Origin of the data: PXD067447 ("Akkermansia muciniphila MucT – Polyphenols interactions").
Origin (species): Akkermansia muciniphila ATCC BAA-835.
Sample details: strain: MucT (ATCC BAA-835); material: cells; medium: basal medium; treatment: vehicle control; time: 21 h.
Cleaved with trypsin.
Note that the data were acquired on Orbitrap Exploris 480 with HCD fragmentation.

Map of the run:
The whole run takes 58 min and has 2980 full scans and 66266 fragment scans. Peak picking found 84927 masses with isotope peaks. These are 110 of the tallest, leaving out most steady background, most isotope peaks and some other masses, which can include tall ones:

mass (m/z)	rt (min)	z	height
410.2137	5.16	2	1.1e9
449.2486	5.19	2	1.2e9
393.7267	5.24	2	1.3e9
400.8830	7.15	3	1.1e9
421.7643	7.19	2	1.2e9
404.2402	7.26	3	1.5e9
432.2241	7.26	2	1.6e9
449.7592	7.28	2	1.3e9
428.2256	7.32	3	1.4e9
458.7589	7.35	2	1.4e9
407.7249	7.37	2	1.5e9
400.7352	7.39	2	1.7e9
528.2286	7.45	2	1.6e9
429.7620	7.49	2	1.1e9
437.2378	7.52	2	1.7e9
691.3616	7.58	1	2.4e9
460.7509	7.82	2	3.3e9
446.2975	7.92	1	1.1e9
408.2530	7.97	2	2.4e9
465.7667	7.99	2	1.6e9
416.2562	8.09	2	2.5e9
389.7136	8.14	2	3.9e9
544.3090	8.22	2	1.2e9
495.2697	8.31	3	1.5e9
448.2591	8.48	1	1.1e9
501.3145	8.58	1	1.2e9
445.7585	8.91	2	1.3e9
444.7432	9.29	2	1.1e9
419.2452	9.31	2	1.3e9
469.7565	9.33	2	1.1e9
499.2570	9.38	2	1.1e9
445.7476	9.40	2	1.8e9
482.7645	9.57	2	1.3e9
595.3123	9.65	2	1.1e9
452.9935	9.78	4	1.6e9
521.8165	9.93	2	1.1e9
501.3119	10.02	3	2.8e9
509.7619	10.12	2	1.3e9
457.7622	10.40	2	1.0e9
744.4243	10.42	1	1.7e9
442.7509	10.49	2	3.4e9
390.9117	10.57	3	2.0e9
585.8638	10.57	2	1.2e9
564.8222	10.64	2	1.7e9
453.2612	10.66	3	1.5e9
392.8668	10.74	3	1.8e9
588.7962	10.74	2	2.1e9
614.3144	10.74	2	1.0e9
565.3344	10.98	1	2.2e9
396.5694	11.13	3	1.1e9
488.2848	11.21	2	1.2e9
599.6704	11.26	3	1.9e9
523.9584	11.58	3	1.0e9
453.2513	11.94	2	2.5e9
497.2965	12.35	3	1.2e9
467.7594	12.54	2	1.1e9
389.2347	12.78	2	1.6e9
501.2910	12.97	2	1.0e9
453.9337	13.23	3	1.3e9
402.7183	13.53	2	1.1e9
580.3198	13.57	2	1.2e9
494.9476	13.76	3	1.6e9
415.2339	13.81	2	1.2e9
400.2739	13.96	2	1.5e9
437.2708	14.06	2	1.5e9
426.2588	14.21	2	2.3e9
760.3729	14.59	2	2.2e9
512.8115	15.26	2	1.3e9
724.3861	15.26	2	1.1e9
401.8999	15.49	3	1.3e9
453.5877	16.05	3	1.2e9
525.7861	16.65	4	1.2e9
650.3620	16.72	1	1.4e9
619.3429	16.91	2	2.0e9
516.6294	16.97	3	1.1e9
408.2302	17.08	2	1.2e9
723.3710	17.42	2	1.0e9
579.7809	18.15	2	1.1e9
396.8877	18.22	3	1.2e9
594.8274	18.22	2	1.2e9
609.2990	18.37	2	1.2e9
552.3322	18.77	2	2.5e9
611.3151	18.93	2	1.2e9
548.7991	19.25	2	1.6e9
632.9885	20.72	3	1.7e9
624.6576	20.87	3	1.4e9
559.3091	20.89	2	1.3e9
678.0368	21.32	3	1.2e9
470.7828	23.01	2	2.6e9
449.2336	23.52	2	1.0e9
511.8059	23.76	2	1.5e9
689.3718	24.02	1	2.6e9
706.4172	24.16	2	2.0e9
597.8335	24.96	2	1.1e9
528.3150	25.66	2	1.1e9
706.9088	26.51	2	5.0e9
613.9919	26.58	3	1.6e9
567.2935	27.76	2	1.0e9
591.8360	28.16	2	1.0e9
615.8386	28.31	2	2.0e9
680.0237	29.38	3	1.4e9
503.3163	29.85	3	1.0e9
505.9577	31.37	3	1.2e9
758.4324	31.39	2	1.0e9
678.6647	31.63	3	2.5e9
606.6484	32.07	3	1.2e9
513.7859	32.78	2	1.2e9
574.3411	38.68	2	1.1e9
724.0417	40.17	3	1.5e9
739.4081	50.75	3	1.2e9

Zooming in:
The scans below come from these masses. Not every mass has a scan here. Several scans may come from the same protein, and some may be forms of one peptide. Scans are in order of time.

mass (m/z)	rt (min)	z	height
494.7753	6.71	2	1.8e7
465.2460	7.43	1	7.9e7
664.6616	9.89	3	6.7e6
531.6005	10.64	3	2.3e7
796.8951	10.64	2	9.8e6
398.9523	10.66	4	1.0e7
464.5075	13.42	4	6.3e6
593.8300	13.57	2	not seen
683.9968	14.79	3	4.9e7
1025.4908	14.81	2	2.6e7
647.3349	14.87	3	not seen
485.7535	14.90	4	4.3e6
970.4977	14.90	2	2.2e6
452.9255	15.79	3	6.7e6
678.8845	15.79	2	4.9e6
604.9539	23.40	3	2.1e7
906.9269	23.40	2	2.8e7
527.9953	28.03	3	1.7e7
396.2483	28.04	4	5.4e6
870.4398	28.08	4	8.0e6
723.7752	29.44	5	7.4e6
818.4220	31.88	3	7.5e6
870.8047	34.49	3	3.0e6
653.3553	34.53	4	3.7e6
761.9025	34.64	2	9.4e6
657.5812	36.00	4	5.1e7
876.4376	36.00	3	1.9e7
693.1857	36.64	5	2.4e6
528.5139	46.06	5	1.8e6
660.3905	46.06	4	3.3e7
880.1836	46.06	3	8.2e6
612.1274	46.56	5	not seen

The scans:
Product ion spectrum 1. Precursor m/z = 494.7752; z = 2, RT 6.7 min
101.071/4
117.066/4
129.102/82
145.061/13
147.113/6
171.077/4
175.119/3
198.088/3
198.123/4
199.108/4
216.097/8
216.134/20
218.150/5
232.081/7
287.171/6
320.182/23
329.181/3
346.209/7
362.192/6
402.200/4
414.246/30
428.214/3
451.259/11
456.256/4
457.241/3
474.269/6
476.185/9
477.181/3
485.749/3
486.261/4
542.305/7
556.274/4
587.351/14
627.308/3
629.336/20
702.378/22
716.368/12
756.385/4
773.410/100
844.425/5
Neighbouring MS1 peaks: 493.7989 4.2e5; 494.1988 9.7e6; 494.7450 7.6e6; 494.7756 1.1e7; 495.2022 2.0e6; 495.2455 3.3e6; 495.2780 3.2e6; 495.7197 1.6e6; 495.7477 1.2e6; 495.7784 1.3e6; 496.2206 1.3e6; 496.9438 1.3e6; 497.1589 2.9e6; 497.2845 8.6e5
Putative peptide: SKADIQQAK (prob. 99%)
Source protein: Efflux transporter, RND family, MFP subunit (Amuc_0102, B2ULQ3)
Interpreted peaks:
773.41 → y7
129.10 → y1-H2O
702.38 → y6
216.13 → b2
587.35 → y5
451.26 → y8^2
346.21 → y3
474.27 → y4
147.11 → y1
287.17 → b3
218.15 → y2
402.20 → b4
198.12 → b2-H2O
486.26 → p-NH3^2
756.39 → y7-NH3
456.26 → y4-H2O
101.07 → imm(Q)
199.11 → b2-NH3
457.24 → y4-NH3
329.18 → y3-NH3
428.21 → ADIQ internal
Another precursor seems to contribute: SGAGSSQPAAR (2+), giving b2 145.06, y1 175.12, b3 216.10, y4 414.25, y5 542.31, y6 629.34, y7 716.37, y9 844.43

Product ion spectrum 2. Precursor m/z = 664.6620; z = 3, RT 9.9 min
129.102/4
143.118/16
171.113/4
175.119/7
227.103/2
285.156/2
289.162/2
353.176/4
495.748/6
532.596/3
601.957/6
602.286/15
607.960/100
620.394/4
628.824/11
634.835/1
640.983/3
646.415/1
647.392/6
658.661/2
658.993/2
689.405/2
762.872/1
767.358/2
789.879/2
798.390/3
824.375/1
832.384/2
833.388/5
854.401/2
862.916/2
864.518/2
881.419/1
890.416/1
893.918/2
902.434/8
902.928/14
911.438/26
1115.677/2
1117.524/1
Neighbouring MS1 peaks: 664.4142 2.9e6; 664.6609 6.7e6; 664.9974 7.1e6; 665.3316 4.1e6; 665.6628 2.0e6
Putative peptide: AVPEAYKQDREMRENR (prob. 99%)
Source protein: Capsular exopolysaccharide family (Amuc_1413, B2UKW3)
Interpreted peaks:
607.96 → y14^3
911.44 → y14^2
143.12 → a2
902.93 → y14-NH3^2
902.43 → y14-H2O^2
175.12 → y1
495.75 → y7^2
353.18 → y5^2
171.11 → b2
640.98 → y15^3
798.39 → y12^2
862.92 → y13^2
658.99 → p-NH3^3
289.16 → y2
854.40 → y13-NH3^2
789.88 → y12-NH3^2
658.66 → p-H2O^3
762.87 → y11^2

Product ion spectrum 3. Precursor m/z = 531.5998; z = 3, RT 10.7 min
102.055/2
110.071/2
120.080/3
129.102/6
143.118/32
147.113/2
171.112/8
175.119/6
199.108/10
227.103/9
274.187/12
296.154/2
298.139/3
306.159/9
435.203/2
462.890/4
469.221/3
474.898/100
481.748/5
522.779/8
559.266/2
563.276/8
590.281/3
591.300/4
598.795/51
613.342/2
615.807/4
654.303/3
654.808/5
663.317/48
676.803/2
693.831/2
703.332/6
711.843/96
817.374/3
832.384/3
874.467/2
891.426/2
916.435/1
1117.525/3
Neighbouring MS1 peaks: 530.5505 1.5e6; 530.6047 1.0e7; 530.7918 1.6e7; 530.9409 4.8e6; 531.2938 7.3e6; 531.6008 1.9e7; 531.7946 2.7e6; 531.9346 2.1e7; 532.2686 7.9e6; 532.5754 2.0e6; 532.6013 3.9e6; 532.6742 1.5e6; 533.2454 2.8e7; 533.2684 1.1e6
Against scan 2, the neutral mass is about 399.19 Da lighter. Shared peaks include scan 2's b2 and y1. Shifted by that mass, divided by the ion's charge: that scan's y7^2 to 296.15 (y4^2 here), y11^2 to 563.28 (y8^2 here), y12^2 to 598.80 (y9^2 here), y13^2 to 663.32 (y10^2 here), y14^2 to 711.84 (y11^2 here).
Putative peptide: AVPEAYKQDREMR (prob. 99%)
Source protein: Capsular exopolysaccharide family (Amuc_1413, B2UKW3)
Interpreted peaks:
474.90 → y11^3
711.84 → y11^2
598.80 → y9^2
663.32 → y10^2
143.12 → a2
199.11 → PE-CO internal
227.10 → PE internal
306.16 → y2
563.28 → y8^2
171.11 → b2
703.33 → y11-NH3^2
175.12 → y1
654.81 → y10-NH3^2
481.75 → y7^2
591.30 → y4
590.28 → y9-NH3^2
298.14 → PEA internal
296.15 → y4^2
102.06 → imm(E)
435.20 → y3

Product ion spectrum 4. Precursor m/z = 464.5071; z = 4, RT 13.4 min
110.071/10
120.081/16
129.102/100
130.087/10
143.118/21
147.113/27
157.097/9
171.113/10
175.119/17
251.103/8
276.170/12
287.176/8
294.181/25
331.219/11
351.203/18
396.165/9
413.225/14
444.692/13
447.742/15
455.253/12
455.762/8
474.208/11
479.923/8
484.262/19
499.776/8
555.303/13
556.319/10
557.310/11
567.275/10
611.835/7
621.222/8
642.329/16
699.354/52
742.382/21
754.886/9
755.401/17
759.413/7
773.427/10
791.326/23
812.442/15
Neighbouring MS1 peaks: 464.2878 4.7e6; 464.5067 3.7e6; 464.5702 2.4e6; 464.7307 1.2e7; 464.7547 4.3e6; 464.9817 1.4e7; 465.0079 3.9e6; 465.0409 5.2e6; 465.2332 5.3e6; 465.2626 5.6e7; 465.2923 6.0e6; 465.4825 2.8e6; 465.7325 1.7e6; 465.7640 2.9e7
Putative peptide: LDRERAEKLGPGDALSK (prob. 90%)
Source protein: Efflux transporter, RND family, MFP subunit (Amuc_0102, B2ULQ3)
Interpreted peaks:
129.10 → y1-H2O
147.11 → y1
130.09 → y1-NH3
556.32 → b9^2
499.78 → b8^2
479.92 → b13^3
Another precursor seems to contribute: GVCQHHDLGPLGSAAHTR (4+), giving b2 157.10, y1 175.12, y2 276.17, y3 413.23, y5 555.30, y7 699.35, y8 812.44

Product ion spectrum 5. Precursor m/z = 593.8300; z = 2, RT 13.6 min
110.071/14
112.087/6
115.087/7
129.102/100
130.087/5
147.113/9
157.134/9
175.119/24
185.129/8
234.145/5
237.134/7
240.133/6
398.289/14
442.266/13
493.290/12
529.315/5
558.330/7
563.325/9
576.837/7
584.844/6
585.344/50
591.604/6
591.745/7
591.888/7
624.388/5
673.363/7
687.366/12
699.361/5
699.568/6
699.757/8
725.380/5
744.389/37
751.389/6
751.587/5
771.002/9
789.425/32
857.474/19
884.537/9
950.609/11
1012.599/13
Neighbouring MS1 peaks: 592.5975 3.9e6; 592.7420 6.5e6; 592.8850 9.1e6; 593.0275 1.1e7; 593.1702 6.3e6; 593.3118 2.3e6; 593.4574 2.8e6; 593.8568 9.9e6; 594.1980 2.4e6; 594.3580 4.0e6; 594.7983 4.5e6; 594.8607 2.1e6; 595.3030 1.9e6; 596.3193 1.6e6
Putative peptide: AEKLGPGDALSK as its M+1 isotope (prob. 99%)
Source protein: Efflux transporter, RND family, MFP subunit (Amuc_0102, B2ULQ3)
Interpreted peaks:
129.10 → y1-H2O
744.39 → y8
857.47 → y9
442.27 → b4
687.37 → y7
493.29 → y10^2
147.11 → y1
130.09 → y1-NH3
234.15 → y2

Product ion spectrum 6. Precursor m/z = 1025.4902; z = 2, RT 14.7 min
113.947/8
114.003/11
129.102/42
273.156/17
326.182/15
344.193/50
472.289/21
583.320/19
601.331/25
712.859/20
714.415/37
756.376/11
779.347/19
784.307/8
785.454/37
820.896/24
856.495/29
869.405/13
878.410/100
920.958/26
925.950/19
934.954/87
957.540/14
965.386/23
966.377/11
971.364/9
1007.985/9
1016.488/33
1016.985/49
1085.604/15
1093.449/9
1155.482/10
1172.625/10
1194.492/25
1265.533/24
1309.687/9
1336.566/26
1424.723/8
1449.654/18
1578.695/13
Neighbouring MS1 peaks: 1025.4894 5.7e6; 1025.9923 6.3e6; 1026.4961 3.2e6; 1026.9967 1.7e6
Putative peptide: SGKAKELAATQSHDSEDLY (prob. 99%)
Source protein: Capsular exopolysaccharide family (Amuc_1413, B2UKW3)
Interpreted peaks:
878.41 → b17^2
934.95 → b18^2
344.19 → b4
1016.99 → p-NH3^2
714.42 → b7
785.45 → b8
1016.49 → p-H2O^2
856.50 → b9
1336.57 → y12
601.33 → b6
1194.49 → y10
1265.53 → y11
820.90 → b16^2
965.39 → y8
472.29 → b5
712.86 → b14^2
583.32 → b6-H2O
925.95 → b18-H2O^2
1449.65 → y13
273.16 → b3
1085.60 → b11
326.18 → b4-H2O
957.54 → b10
1578.70 → y14
869.41 → b17-H2O^2
756.38 → b15^2
1172.63 → b12
1093.45 → y9
1309.69 → b13
1424.72 → b14

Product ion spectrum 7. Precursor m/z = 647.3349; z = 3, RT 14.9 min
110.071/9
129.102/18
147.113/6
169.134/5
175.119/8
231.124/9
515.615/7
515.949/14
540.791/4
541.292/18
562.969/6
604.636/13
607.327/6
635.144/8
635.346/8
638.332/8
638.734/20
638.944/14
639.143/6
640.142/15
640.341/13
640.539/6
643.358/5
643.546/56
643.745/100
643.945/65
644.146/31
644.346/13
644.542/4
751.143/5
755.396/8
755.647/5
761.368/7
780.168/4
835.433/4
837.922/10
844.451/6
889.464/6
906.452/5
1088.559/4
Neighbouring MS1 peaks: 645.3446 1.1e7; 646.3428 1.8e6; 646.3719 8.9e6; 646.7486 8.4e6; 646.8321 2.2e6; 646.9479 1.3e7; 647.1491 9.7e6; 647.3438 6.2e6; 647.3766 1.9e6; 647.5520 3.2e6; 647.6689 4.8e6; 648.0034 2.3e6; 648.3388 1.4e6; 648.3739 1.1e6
Putative peptide: KHWEATVAQKEEDLQK (prob. 90%)
Source protein: Capsular exopolysaccharide family (Amuc_1413, B2UKW3)
Interpreted peaks:
129.10 → y1-H2O
604.64 → y15^3
837.92 → y14^2
110.07 → imm(H)
761.37 → y6
147.11 → y1
889.46 → y7
906.45 → y15^2
1088.56 → y9

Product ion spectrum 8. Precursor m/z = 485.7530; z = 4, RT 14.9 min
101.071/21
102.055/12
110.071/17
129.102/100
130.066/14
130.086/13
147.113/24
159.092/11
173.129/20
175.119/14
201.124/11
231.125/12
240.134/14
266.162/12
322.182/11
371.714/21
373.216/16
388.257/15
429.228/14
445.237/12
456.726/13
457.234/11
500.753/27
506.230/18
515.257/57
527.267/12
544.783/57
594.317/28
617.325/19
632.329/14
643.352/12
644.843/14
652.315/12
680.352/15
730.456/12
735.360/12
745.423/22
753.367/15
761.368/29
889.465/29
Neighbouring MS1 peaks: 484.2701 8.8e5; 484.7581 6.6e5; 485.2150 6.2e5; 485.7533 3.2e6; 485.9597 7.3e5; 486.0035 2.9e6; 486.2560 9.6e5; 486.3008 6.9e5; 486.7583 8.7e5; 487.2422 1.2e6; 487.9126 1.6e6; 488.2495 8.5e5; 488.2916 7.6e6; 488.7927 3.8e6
The same neutral mass as scan 7, at another charge and at about the same time. The peaks in common include that scan's y1, y6 and y7.
Putative peptide: KHWEATVAQKEEDLQK (prob. 99%)
Source protein: Capsular exopolysaccharide family (Amuc_1413, B2UKW3)
Interpreted peaks:
129.10 → y1-H2O
544.78 → y9^2
889.47 → y7
761.37 → y6
594.32 → y10^2
500.75 → y8-NH3^2
147.11 → y1
101.07 → imm(Q)
173.13 → TV-CO internal
110.07 → imm(H)
680.35 → y12^2
388.26 → y3
753.37 → b6
644.84 → y11^2
632.33 → y5
130.09 → y1-NH3
445.24 → y7^2
266.16 → b2
735.36 → b6-H2O
102.06 → imm(E)
652.32 → b5
201.12 → TV internal
159.09 → imm(W)

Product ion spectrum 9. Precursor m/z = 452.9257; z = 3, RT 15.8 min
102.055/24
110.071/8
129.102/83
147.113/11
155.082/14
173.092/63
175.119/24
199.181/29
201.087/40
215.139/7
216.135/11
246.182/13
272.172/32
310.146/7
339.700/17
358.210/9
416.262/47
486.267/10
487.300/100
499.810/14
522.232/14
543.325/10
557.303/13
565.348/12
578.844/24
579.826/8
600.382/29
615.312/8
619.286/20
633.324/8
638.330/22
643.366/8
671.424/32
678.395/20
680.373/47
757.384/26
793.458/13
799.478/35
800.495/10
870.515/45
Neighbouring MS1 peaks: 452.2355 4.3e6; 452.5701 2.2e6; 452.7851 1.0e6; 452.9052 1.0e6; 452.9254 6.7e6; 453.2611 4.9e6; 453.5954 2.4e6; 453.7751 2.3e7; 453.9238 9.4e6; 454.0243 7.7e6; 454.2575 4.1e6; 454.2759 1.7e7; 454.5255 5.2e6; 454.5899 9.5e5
Putative peptide: AEASKAQAIAGIAR (prob. 99%)
Source protein: Efflux transporter, RND family, MFP subunit (Amuc_0102, B2ULQ3)
Interpreted peaks:
487.30 → y5
173.09 → a2
416.26 → y4
870.52 → y9
201.09 → b2
799.48 → y8
671.42 → y7
600.38 → y6
757.38 → b8
175.12 → y1
578.84 → y12^2
102.06 → imm(E)
499.81 → y10^2
216.14 → SK internal
543.33 → y11^2
358.21 → ASKA internal
643.37 → y13^2

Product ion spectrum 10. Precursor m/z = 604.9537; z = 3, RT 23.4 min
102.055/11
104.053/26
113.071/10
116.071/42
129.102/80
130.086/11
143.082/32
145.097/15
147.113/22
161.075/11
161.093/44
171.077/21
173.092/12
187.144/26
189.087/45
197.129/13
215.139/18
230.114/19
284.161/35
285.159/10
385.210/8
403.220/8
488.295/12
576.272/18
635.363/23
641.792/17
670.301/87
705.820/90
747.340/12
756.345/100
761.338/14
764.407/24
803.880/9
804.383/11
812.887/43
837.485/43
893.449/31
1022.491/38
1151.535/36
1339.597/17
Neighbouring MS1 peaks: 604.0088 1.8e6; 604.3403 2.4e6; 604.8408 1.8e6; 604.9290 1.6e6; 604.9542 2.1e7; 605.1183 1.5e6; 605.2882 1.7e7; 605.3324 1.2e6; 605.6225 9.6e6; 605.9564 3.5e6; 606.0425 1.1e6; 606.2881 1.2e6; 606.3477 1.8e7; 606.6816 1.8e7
Putative peptide: STLTAGMEEEEFRNAK (prob. 99%)
Source protein: Capsular exopolysaccharide family (Amuc_1413, B2UKW3)
Interpreted peaks:
756.35 → y13^2
705.82 → y12^2
670.30 → y11^2
129.10 → y1-H2O
189.09 → b2
161.09 → a2
812.89 → y14^2
1022.49 → y8
1151.54 → y9
284.16 → b3-H2O
893.45 → y7
187.14 → TL-CO internal
104.05 → imm(M)
764.41 → y6
635.36 → y5
147.11 → y1
171.08 → b2-H2O
230.11 → TAG internal
576.27 → y9^2
215.14 → TL internal
641.79 → y10^2
1339.60 → y11
145.10 → TA-CO internal
197.13 → TL-H2O internal
747.34 → y13-H2O^2
488.30 → y4
173.09 → TA internal
102.06 → imm(E)
804.38 → y14-H2O^2 isotope
130.09 → y1-NH3
803.88 → y14-H2O^2
385.21 → b4-H2O
403.22 → b4

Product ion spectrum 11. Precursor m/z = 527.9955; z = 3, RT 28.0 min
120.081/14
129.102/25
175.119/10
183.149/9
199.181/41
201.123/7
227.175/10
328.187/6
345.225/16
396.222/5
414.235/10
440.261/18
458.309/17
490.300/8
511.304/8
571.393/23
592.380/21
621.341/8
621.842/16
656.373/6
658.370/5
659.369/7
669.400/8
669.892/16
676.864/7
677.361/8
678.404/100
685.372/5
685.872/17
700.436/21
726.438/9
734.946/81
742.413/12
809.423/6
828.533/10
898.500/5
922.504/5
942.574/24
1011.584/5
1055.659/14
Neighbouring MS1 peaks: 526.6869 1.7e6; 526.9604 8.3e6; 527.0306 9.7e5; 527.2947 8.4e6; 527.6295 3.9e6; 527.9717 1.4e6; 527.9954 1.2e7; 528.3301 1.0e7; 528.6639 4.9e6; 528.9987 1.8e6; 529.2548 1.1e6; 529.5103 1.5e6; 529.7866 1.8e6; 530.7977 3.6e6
Putative peptide: ILGDKLNKELIGLR (prob. 99%)
Source protein: Capsular exopolysaccharide family (Amuc_1413, B2UKW3)
Interpreted peaks:
678.40 → y12^2
734.95 → y13^2
199.18 → a2
942.57 → y8
571.39 → y5
700.44 → y6
592.38 → y10^2
458.31 → y4
345.23 → y3
669.89 → y12-NH3^2
1055.66 → y9
414.24 → LGDK internal
227.18 → b2
828.53 → y7
175.12 → y1
726.44 → y13-NH3^2
669.40 → y12-H2O^2
490.30 → y13^3
1011.58 → b9

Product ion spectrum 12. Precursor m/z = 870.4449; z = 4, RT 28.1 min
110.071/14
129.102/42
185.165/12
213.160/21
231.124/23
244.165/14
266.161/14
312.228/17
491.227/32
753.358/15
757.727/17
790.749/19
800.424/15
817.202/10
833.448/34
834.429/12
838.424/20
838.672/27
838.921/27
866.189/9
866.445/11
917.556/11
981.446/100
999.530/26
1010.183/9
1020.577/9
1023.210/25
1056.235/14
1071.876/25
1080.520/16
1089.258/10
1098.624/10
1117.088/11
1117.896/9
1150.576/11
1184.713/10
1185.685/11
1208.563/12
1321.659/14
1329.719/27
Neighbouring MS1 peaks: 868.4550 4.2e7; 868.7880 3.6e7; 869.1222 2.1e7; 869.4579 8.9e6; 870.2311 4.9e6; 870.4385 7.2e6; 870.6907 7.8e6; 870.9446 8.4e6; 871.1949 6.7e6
Putative peptide: KHWEATVAQKEEDLQKHVLQVPMYEQASR (prob. 90%)
Source protein: Capsular exopolysaccharide family (Amuc_1413, B2UKW3)
Interpreted peaks:
981.45 → y8
833.45 → b21^3
491.23 → y8^2
838.67 → y28^4 isotope
838.92 → y28^4 2nd isotope
1071.88 → y27^3
231.12 → y4^2
213.16 → VL internal
838.42 → y28^4
757.73 → b19^3
1080.52 → y9
800.42 → b20^3
753.36 → b6
1321.66 → y11
266.16 → b2
110.07 → imm(H)
1208.56 → y10
185.17 → VL-CO internal
834.43 → b7-H2O
866.45 → p-NH3^4 isotope
1150.58 → y19^2
866.19 → p-NH3^4

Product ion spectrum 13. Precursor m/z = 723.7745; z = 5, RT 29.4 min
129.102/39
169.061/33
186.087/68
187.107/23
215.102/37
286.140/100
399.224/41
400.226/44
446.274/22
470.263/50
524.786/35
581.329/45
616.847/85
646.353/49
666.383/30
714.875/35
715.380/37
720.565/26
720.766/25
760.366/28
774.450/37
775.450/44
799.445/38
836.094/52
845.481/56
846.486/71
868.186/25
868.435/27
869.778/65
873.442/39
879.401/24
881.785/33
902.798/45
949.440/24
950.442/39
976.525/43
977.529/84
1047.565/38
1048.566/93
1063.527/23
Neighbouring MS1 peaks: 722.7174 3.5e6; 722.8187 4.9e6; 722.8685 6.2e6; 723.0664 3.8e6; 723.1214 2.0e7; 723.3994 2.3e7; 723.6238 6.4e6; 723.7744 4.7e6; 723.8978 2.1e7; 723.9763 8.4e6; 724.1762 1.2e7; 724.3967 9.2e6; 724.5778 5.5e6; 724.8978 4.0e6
Putative peptide: FRPETELVSAEQKAAFDRMQPELAAPVRDGQK (prob. 60%); else other (prob. 40%)
Source protein: Efflux transporter, RND family, MFP subunit (Amuc_0102, B2ULQ3), if the peptide is right
Interpreted peaks:
470.26 → y13^3
400.23 → y7^2
873.44 → b7
129.10 → y1-H2O
799.45 → y7
881.79 → y24^3
760.37 → b6
Another precursor seems to contribute: DVALAMAKAEGLTR (2+), giving b2 215.10, b3 286.14, b4 399.22, y4 446.27, y6 646.35, y7 774.45, y9 976.53, y10 1047.57

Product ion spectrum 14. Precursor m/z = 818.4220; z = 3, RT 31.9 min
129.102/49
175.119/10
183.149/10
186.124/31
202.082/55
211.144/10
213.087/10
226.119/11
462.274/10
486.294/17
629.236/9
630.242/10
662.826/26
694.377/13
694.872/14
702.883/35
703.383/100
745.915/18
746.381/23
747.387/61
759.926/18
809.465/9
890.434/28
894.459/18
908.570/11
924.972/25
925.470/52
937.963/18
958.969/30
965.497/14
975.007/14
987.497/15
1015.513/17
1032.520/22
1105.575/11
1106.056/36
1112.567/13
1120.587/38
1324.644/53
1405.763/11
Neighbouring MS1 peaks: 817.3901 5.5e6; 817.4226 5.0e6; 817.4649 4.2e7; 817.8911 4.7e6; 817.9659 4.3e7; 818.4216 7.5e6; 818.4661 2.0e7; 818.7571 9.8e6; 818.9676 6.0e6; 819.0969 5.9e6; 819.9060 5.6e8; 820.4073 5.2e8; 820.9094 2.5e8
Putative peptide: NVPILHSSDVMGPDAEAYRILR (prob. 60%); else other (prob. 40%)
Source protein: Capsular exopolysaccharide family (Amuc_1413, B2UKW3), if the peptide is right
Interpreted peaks:
747.39 → y20^3
1120.59 → y20^2
186.12 → a2
958.97 → y17^2
890.43 → y16^2
1015.51 → y18^2
175.12 → y1

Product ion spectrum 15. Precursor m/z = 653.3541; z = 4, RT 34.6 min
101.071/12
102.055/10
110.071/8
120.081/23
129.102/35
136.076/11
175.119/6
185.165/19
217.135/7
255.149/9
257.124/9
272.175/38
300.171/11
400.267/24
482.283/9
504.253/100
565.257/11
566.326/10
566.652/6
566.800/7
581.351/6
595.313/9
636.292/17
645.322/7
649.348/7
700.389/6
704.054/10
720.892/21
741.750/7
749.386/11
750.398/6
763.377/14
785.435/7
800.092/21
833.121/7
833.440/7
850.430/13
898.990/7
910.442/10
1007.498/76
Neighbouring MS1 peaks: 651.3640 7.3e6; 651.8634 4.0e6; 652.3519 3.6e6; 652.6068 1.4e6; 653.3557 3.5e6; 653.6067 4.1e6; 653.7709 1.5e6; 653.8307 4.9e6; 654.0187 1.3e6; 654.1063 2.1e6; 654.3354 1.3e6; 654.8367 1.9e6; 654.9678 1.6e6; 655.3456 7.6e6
Putative peptide: LVDQGHRLFIELGPGKTLAGMMAR (prob. 90%)
Interpreted peaks:
120.08 → imm(F)
800.09 → y22^3
185.17 → a2
636.29 → y6
850.43 → y8
101.07 → imm(Q)
749.39 → y7
565.26 → y5
102.06 → imm(E)
595.31 → y12^2
110.07 → imm(H)
833.12 → y23^3
566.80 → y11^2
175.12 → y1

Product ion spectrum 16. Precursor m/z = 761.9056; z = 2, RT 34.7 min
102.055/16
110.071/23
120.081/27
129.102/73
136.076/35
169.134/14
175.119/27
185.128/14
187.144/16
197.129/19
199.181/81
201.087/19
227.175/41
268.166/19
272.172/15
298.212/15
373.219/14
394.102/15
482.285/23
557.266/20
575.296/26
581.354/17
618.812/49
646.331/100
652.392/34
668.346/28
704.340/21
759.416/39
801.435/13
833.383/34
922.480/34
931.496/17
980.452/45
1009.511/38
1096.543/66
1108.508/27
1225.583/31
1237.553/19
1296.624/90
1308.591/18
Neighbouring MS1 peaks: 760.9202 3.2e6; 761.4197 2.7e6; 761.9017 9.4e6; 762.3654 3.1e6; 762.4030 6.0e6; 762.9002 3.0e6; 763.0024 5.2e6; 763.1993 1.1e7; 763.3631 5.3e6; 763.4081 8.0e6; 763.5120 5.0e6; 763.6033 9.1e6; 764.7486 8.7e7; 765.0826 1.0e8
Putative peptide: LIAESSYLPTSWR (prob. 90%)
Source protein: Capsular exopolysaccharide family (Amuc_1413, B2UKW3)
Interpreted peaks:
646.33 → y5
1296.62 → y11
199.18 → a2
1096.54 → y9
227.18 → b2
759.42 → y6
1009.51 → y8
136.08 → imm(Y)
922.48 → y7
1225.58 → y10
175.12 → y1
201.09 → AE internal
102.06 → imm(E)
298.21 → b3
185.13 → IA internal
Another precursor seems to contribute: LTAEQFEEAMTPR (2+), giving y2 272.17, y3 373.22, y5 575.30, y6 704.34, y7 833.38, y8 980.45, y9 1108.51, y10 1237.55, y11 1308.59

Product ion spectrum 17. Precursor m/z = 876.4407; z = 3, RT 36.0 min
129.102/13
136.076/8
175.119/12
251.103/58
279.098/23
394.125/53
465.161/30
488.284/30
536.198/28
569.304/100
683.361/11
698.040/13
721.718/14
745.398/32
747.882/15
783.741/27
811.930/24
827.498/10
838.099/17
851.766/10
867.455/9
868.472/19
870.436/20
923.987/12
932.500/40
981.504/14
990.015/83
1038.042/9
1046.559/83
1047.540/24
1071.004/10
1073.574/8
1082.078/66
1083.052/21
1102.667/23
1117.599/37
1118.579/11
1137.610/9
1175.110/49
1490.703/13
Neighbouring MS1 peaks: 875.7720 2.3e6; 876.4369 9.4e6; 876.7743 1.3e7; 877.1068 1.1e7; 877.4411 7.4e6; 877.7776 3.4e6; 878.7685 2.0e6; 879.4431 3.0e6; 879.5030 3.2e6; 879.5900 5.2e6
Putative peptide: DYDAALDQLKELDSRYKDEIAR (prob. 99%)
Source protein: Capsular exopolysaccharide family (Amuc_1413, B2UKW3)
Interpreted peaks:
569.30 → y9^2
1046.56 → y17^2
990.02 → y16^2
1082.08 → y18^2
251.10 → a2
394.13 → b3
1175.11 → y20^2
932.50 → y15^2
1117.60 → y19^2
745.40 → y19^3
488.28 → y4
465.16 → b4
536.20 → b5
783.74 → y20^3
811.93 → y13^2
279.10 → b2
870.44 → p-H2O^3
868.47 → y14^2
838.10 → y21^3
747.88 → y12^2
981.50 → y16-NH3^2
1490.70 → b13
175.12 → y1
923.99 → y15-NH3^2
683.36 → y11^2
1137.61 → y9
1038.04 → y17-NH3^2
136.08 → imm(Y)

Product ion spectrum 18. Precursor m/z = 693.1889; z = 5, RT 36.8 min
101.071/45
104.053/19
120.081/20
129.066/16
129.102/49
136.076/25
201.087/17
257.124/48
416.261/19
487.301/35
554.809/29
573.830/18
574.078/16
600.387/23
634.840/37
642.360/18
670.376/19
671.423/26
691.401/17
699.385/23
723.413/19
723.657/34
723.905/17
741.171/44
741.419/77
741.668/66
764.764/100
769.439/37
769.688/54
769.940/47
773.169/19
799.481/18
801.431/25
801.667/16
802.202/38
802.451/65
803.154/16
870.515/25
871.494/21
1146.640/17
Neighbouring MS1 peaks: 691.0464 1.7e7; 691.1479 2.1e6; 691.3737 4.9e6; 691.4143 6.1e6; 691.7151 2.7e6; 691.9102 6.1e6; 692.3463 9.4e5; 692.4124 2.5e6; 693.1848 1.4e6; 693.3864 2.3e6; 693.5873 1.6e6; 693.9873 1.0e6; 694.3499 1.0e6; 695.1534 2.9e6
Relative to scan 9, this peptide measures about 2105.15 Da heavier. Shared peaks include that scan's y4, y5, y6, y7, y8 and y9.
Putative peptide: AGQMLAEIDKLPVQLDVQRAEASKAQAIAGIAR (prob. 90%)
Source protein: Efflux transporter, RND family, MFP subunit (Amuc_0102, B2ULQ3)
Interpreted peaks:
764.76 → y22^3
802.45 → y23^3
257.12 → b3
101.07 → a2
634.84 → y13-NH3^2
487.30 → y5
671.42 → y7
870.52 → y9
699.39 → y20^3
600.39 → y6
416.26 → y4
670.38 → y14-NH3^2
104.05 → imm(M)
799.48 → y8
201.09 → AE internal
1146.64 → y22^2
129.07 → b2

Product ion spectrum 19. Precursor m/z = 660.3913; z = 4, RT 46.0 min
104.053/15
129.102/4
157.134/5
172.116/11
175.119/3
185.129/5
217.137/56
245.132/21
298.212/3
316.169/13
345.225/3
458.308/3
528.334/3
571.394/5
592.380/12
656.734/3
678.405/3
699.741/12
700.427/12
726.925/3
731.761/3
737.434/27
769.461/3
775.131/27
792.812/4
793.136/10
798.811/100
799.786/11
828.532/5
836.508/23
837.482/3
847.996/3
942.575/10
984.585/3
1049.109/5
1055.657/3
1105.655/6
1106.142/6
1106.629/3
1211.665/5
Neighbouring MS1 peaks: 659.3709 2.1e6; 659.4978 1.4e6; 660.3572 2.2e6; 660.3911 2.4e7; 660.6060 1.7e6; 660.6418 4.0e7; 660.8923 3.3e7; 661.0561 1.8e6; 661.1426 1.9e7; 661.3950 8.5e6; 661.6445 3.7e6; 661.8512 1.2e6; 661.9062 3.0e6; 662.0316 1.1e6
Relative to scan 11, this peptide measures about 1056.57 Da heavier. The peaks in common include scan 11's y3, y4, y5, y7, y8, y9, y10^2 and y12^2.
Putative peptide: MLALLETERILGDKLNKELIGLR (prob. 99%)
Source protein: Capsular exopolysaccharide family (Amuc_1413, B2UKW3)
Interpreted peaks:
798.81 → y21^3
217.14 → a2
737.43 → y19^3
775.13 → y20^3
836.51 → y22^3
245.13 → b2
104.05 → imm(M)
316.17 → b3
699.74 → y18^3
592.38 → y10^2
942.58 → y8
1105.66 → y19^2
157.13 → LA-CO internal
185.13 → LA internal
571.39 → y5
828.53 → y7
1049.11 → y18^2
1055.66 → y9
528.33 → y9^2
984.59 → y17^2
458.31 → y4
298.21 → LAL internal
678.41 → y12^2
345.23 → y3
175.12 → y1

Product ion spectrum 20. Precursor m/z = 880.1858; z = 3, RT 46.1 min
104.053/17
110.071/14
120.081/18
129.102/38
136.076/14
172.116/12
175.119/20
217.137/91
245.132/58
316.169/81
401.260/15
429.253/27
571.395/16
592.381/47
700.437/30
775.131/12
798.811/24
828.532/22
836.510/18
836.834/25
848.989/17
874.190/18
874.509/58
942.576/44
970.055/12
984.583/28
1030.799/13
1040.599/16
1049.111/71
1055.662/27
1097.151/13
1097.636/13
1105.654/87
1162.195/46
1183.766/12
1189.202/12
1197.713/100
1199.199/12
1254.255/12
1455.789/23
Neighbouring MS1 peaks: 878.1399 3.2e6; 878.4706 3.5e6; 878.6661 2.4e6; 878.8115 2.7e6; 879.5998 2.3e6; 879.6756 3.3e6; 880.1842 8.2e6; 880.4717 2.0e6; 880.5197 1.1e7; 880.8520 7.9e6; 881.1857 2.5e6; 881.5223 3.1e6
The same neutral mass as scan 19, at another charge and at about the same time. Shared peaks include that scan's y8, y9, y10^2, y17^2, y18^2, y19^2, y20^3 and y21^3.
Putative peptide: MLALLETERILGDKLNKELIGLR (prob. 99%)
Source protein: Capsular exopolysaccharide family (Amuc_1413, B2UKW3)
Interpreted peaks:
1197.71 → y21^2
217.14 → a2
1105.65 → y19^2
316.17 → b3
1049.11 → y18^2
245.13 → b2
874.51 → p-NH3^3
592.38 → y10^2
1162.20 → y20^2
942.58 → y8
700.44 → y6
984.58 → y17^2
429.25 → b4
1055.66 → y9
798.81 → y21^3
1455.79 → b13
828.53 → y7
175.12 → y1
874.19 → p-H2O^3
848.99 → b15^2
104.05 → imm(M)
571.40 → y5
1040.60 → y18-NH3^2
401.26 → a4
1183.77 → y10
1254.26 → y22^2
970.06 → b17^2
1189.20 → y21-NH3^2
775.13 → y20^3

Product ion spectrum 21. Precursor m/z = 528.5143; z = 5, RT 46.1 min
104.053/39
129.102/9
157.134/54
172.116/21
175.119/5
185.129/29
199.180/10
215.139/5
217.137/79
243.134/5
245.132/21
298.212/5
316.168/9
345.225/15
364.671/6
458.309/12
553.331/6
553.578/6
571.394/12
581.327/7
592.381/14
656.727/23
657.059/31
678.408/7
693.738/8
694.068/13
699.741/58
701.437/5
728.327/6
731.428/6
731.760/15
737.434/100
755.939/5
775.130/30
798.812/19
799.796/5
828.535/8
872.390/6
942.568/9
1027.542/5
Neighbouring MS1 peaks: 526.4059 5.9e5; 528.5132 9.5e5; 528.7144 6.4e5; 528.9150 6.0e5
The same neutral mass as scan 20, at another charge and at about the same time. Recurring here: scan 20's b3, y1, y5, y7, y8, y10^2, y20^3 and y21^3.
Putative peptide: MLALLETERILGDKLNKELIGLR (prob. 99%)
Source protein: Capsular exopolysaccharide family (Amuc_1413, B2UKW3)
Interpreted peaks:
737.43 → y19^3
217.14 → a2
699.74 → y18^3
157.13 → LA-CO internal
104.05 → imm(M)
657.06 → y17^3 isotope
775.13 → y20^3
185.13 → LA internal
656.73 → y17^3
245.13 → b2
798.81 → y21^3
345.23 → y3
592.38 → y10^2
458.31 → y4
571.39 → y5
316.17 → b3
942.57 → y8
828.54 → y7
678.41 → y12^2
298.21 → LAL internal
215.14 → LE-CO internal
243.13 → LE internal
175.12 → y1

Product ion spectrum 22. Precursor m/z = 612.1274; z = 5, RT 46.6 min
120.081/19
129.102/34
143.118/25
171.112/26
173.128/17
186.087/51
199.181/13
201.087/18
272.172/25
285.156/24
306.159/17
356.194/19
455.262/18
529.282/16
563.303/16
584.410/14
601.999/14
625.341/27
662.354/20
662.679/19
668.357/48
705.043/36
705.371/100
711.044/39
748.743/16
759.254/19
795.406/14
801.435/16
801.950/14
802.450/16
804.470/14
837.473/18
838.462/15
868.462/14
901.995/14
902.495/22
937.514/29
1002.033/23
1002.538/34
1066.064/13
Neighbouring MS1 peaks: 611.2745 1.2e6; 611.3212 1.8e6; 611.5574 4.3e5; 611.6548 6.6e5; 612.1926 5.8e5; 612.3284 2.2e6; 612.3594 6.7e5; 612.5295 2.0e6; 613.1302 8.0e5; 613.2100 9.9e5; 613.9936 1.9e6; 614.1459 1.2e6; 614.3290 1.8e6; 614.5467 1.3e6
Putative peptide: ANVAVAEASLQEAEASLKQAEAALKKEMR (prob. 99%)
Source protein: Efflux transporter, RND family, MFP subunit (Amuc_0102, B2ULQ3)
Interpreted peaks:
186.09 → b2
668.36 → y18^3
711.04 → y19^3
1002.54 → y18^2 isotope
937.51 → y17^2
625.34 → y17^3
171.11 → VA internal
143.12 → VA-CO internal
285.16 → b3
1002.03 → y18^2
902.50 → y16^2 isotope
356.19 → b4
455.26 → b5
201.09 → AE internal
837.47 → y15^2
306.16 → y2
748.74 → y20^3
801.44 → y22^3
563.30 → y4
802.45 → y14^2 isotope
902.00 → y16^2
801.95 → y14^2
804.47 → y6
795.41 → b9-H2O
1066.06 → y19^2

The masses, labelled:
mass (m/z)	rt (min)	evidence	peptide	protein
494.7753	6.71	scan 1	SKADIQQAK	Efflux transporter, RND family, MFP subunit (B2ULQ3)
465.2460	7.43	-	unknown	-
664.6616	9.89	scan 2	AVPEAYKQDREMRENR	Capsular exopolysaccharide family (B2UKW3)
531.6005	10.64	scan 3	AVPEAYKQDREMR	Capsular exopolysaccharide family (B2UKW3)
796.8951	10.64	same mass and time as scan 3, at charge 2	AVPEAYKQDREMR	Capsular exopolysaccharide family (B2UKW3)
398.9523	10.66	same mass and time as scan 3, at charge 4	AVPEAYKQDREMR	Capsular exopolysaccharide family (B2UKW3)
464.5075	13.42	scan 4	LDRERAEKLGPGDALSK	Efflux transporter, RND family, MFP subunit (B2ULQ3)
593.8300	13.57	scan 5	AEKLGPGDALSK as its M+1 isotope	Efflux transporter, RND family, MFP subunit (B2ULQ3)
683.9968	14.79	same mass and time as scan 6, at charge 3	SGKAKELAATQSHDSEDLY	Capsular exopolysaccharide family (B2UKW3)
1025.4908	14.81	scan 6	SGKAKELAATQSHDSEDLY	Capsular exopolysaccharide family (B2UKW3)
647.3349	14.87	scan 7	KHWEATVAQKEEDLQK	Capsular exopolysaccharide family (B2UKW3)
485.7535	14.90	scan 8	KHWEATVAQKEEDLQK	Capsular exopolysaccharide family (B2UKW3)
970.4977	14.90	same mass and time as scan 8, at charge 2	KHWEATVAQKEEDLQK	Capsular exopolysaccharide family (B2UKW3)
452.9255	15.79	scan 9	AEASKAQAIAGIAR	Efflux transporter, RND family, MFP subunit (B2ULQ3)
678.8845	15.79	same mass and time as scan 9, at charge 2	AEASKAQAIAGIAR	Efflux transporter, RND family, MFP subunit (B2ULQ3)
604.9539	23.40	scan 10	STLTAGMEEEEFRNAK	Capsular exopolysaccharide family (B2UKW3)
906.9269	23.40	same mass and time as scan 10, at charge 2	STLTAGMEEEEFRNAK	Capsular exopolysaccharide family (B2UKW3)
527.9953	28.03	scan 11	ILGDKLNKELIGLR	Capsular exopolysaccharide family (B2UKW3)
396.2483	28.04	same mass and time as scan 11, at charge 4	ILGDKLNKELIGLR	Capsular exopolysaccharide family (B2UKW3)
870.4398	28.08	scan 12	KHWEATVAQKEEDLQKHVLQVPMYEQASR	Capsular exopolysaccharide family (B2UKW3)
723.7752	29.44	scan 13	FRPETELVSAEQKAAFDRMQPELAAPVRDGQK (uncertain)	Efflux transporter, RND family, MFP subunit (B2ULQ3), if the peptide is right
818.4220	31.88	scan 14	NVPILHSSDVMGPDAEAYRILR (uncertain)	Capsular exopolysaccharide family (B2UKW3), if the peptide is right
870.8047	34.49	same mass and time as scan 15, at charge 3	LVDQGHRLFIELGPGKTLAGMMAR	-
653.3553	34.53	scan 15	LVDQGHRLFIELGPGKTLAGMMAR	-
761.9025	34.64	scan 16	LIAESSYLPTSWR	Capsular exopolysaccharide family (B2UKW3)
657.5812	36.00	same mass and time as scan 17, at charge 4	DYDAALDQLKELDSRYKDEIAR	Capsular exopolysaccharide family (B2UKW3)
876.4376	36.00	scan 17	DYDAALDQLKELDSRYKDEIAR	Capsular exopolysaccharide family (B2UKW3)
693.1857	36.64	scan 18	AGQMLAEIDKLPVQLDVQRAEASKAQAIAGIAR	Efflux transporter, RND family, MFP subunit (B2ULQ3)
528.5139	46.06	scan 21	MLALLETERILGDKLNKELIGLR	Capsular exopolysaccharide family (B2UKW3)
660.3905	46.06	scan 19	MLALLETERILGDKLNKELIGLR	Capsular exopolysaccharide family (B2UKW3)
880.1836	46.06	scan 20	MLALLETERILGDKLNKELIGLR	Capsular exopolysaccharide family (B2UKW3)
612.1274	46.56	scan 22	ANVAVAEASLQEAEASLKQAEAALKKEMR	Efflux transporter, RND family, MFP subunit (B2ULQ3)

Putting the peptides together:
- Scans 1, 4, 5, 9, 18 and 22: 6 peptides of Efflux transporter, RND family, MFP subunit (Amuc_0102, B2ULQ3). These scans cover residues 90-131, 139-155 and 170-198 of its 465 residues. Scan 13 may belong here too.
- Scans 2, 3, 6, 7, 8, 10, 11, 12, 16, 17, 19, 20 and 21: 10 peptides of Capsular exopolysaccharide family (Amuc_1413, B2UKW3). These scans cover residues 155-170, 200-212, 218-233, 310-332, 347-397 and 717-735 of its 735 residues. Scan 14 may belong here too.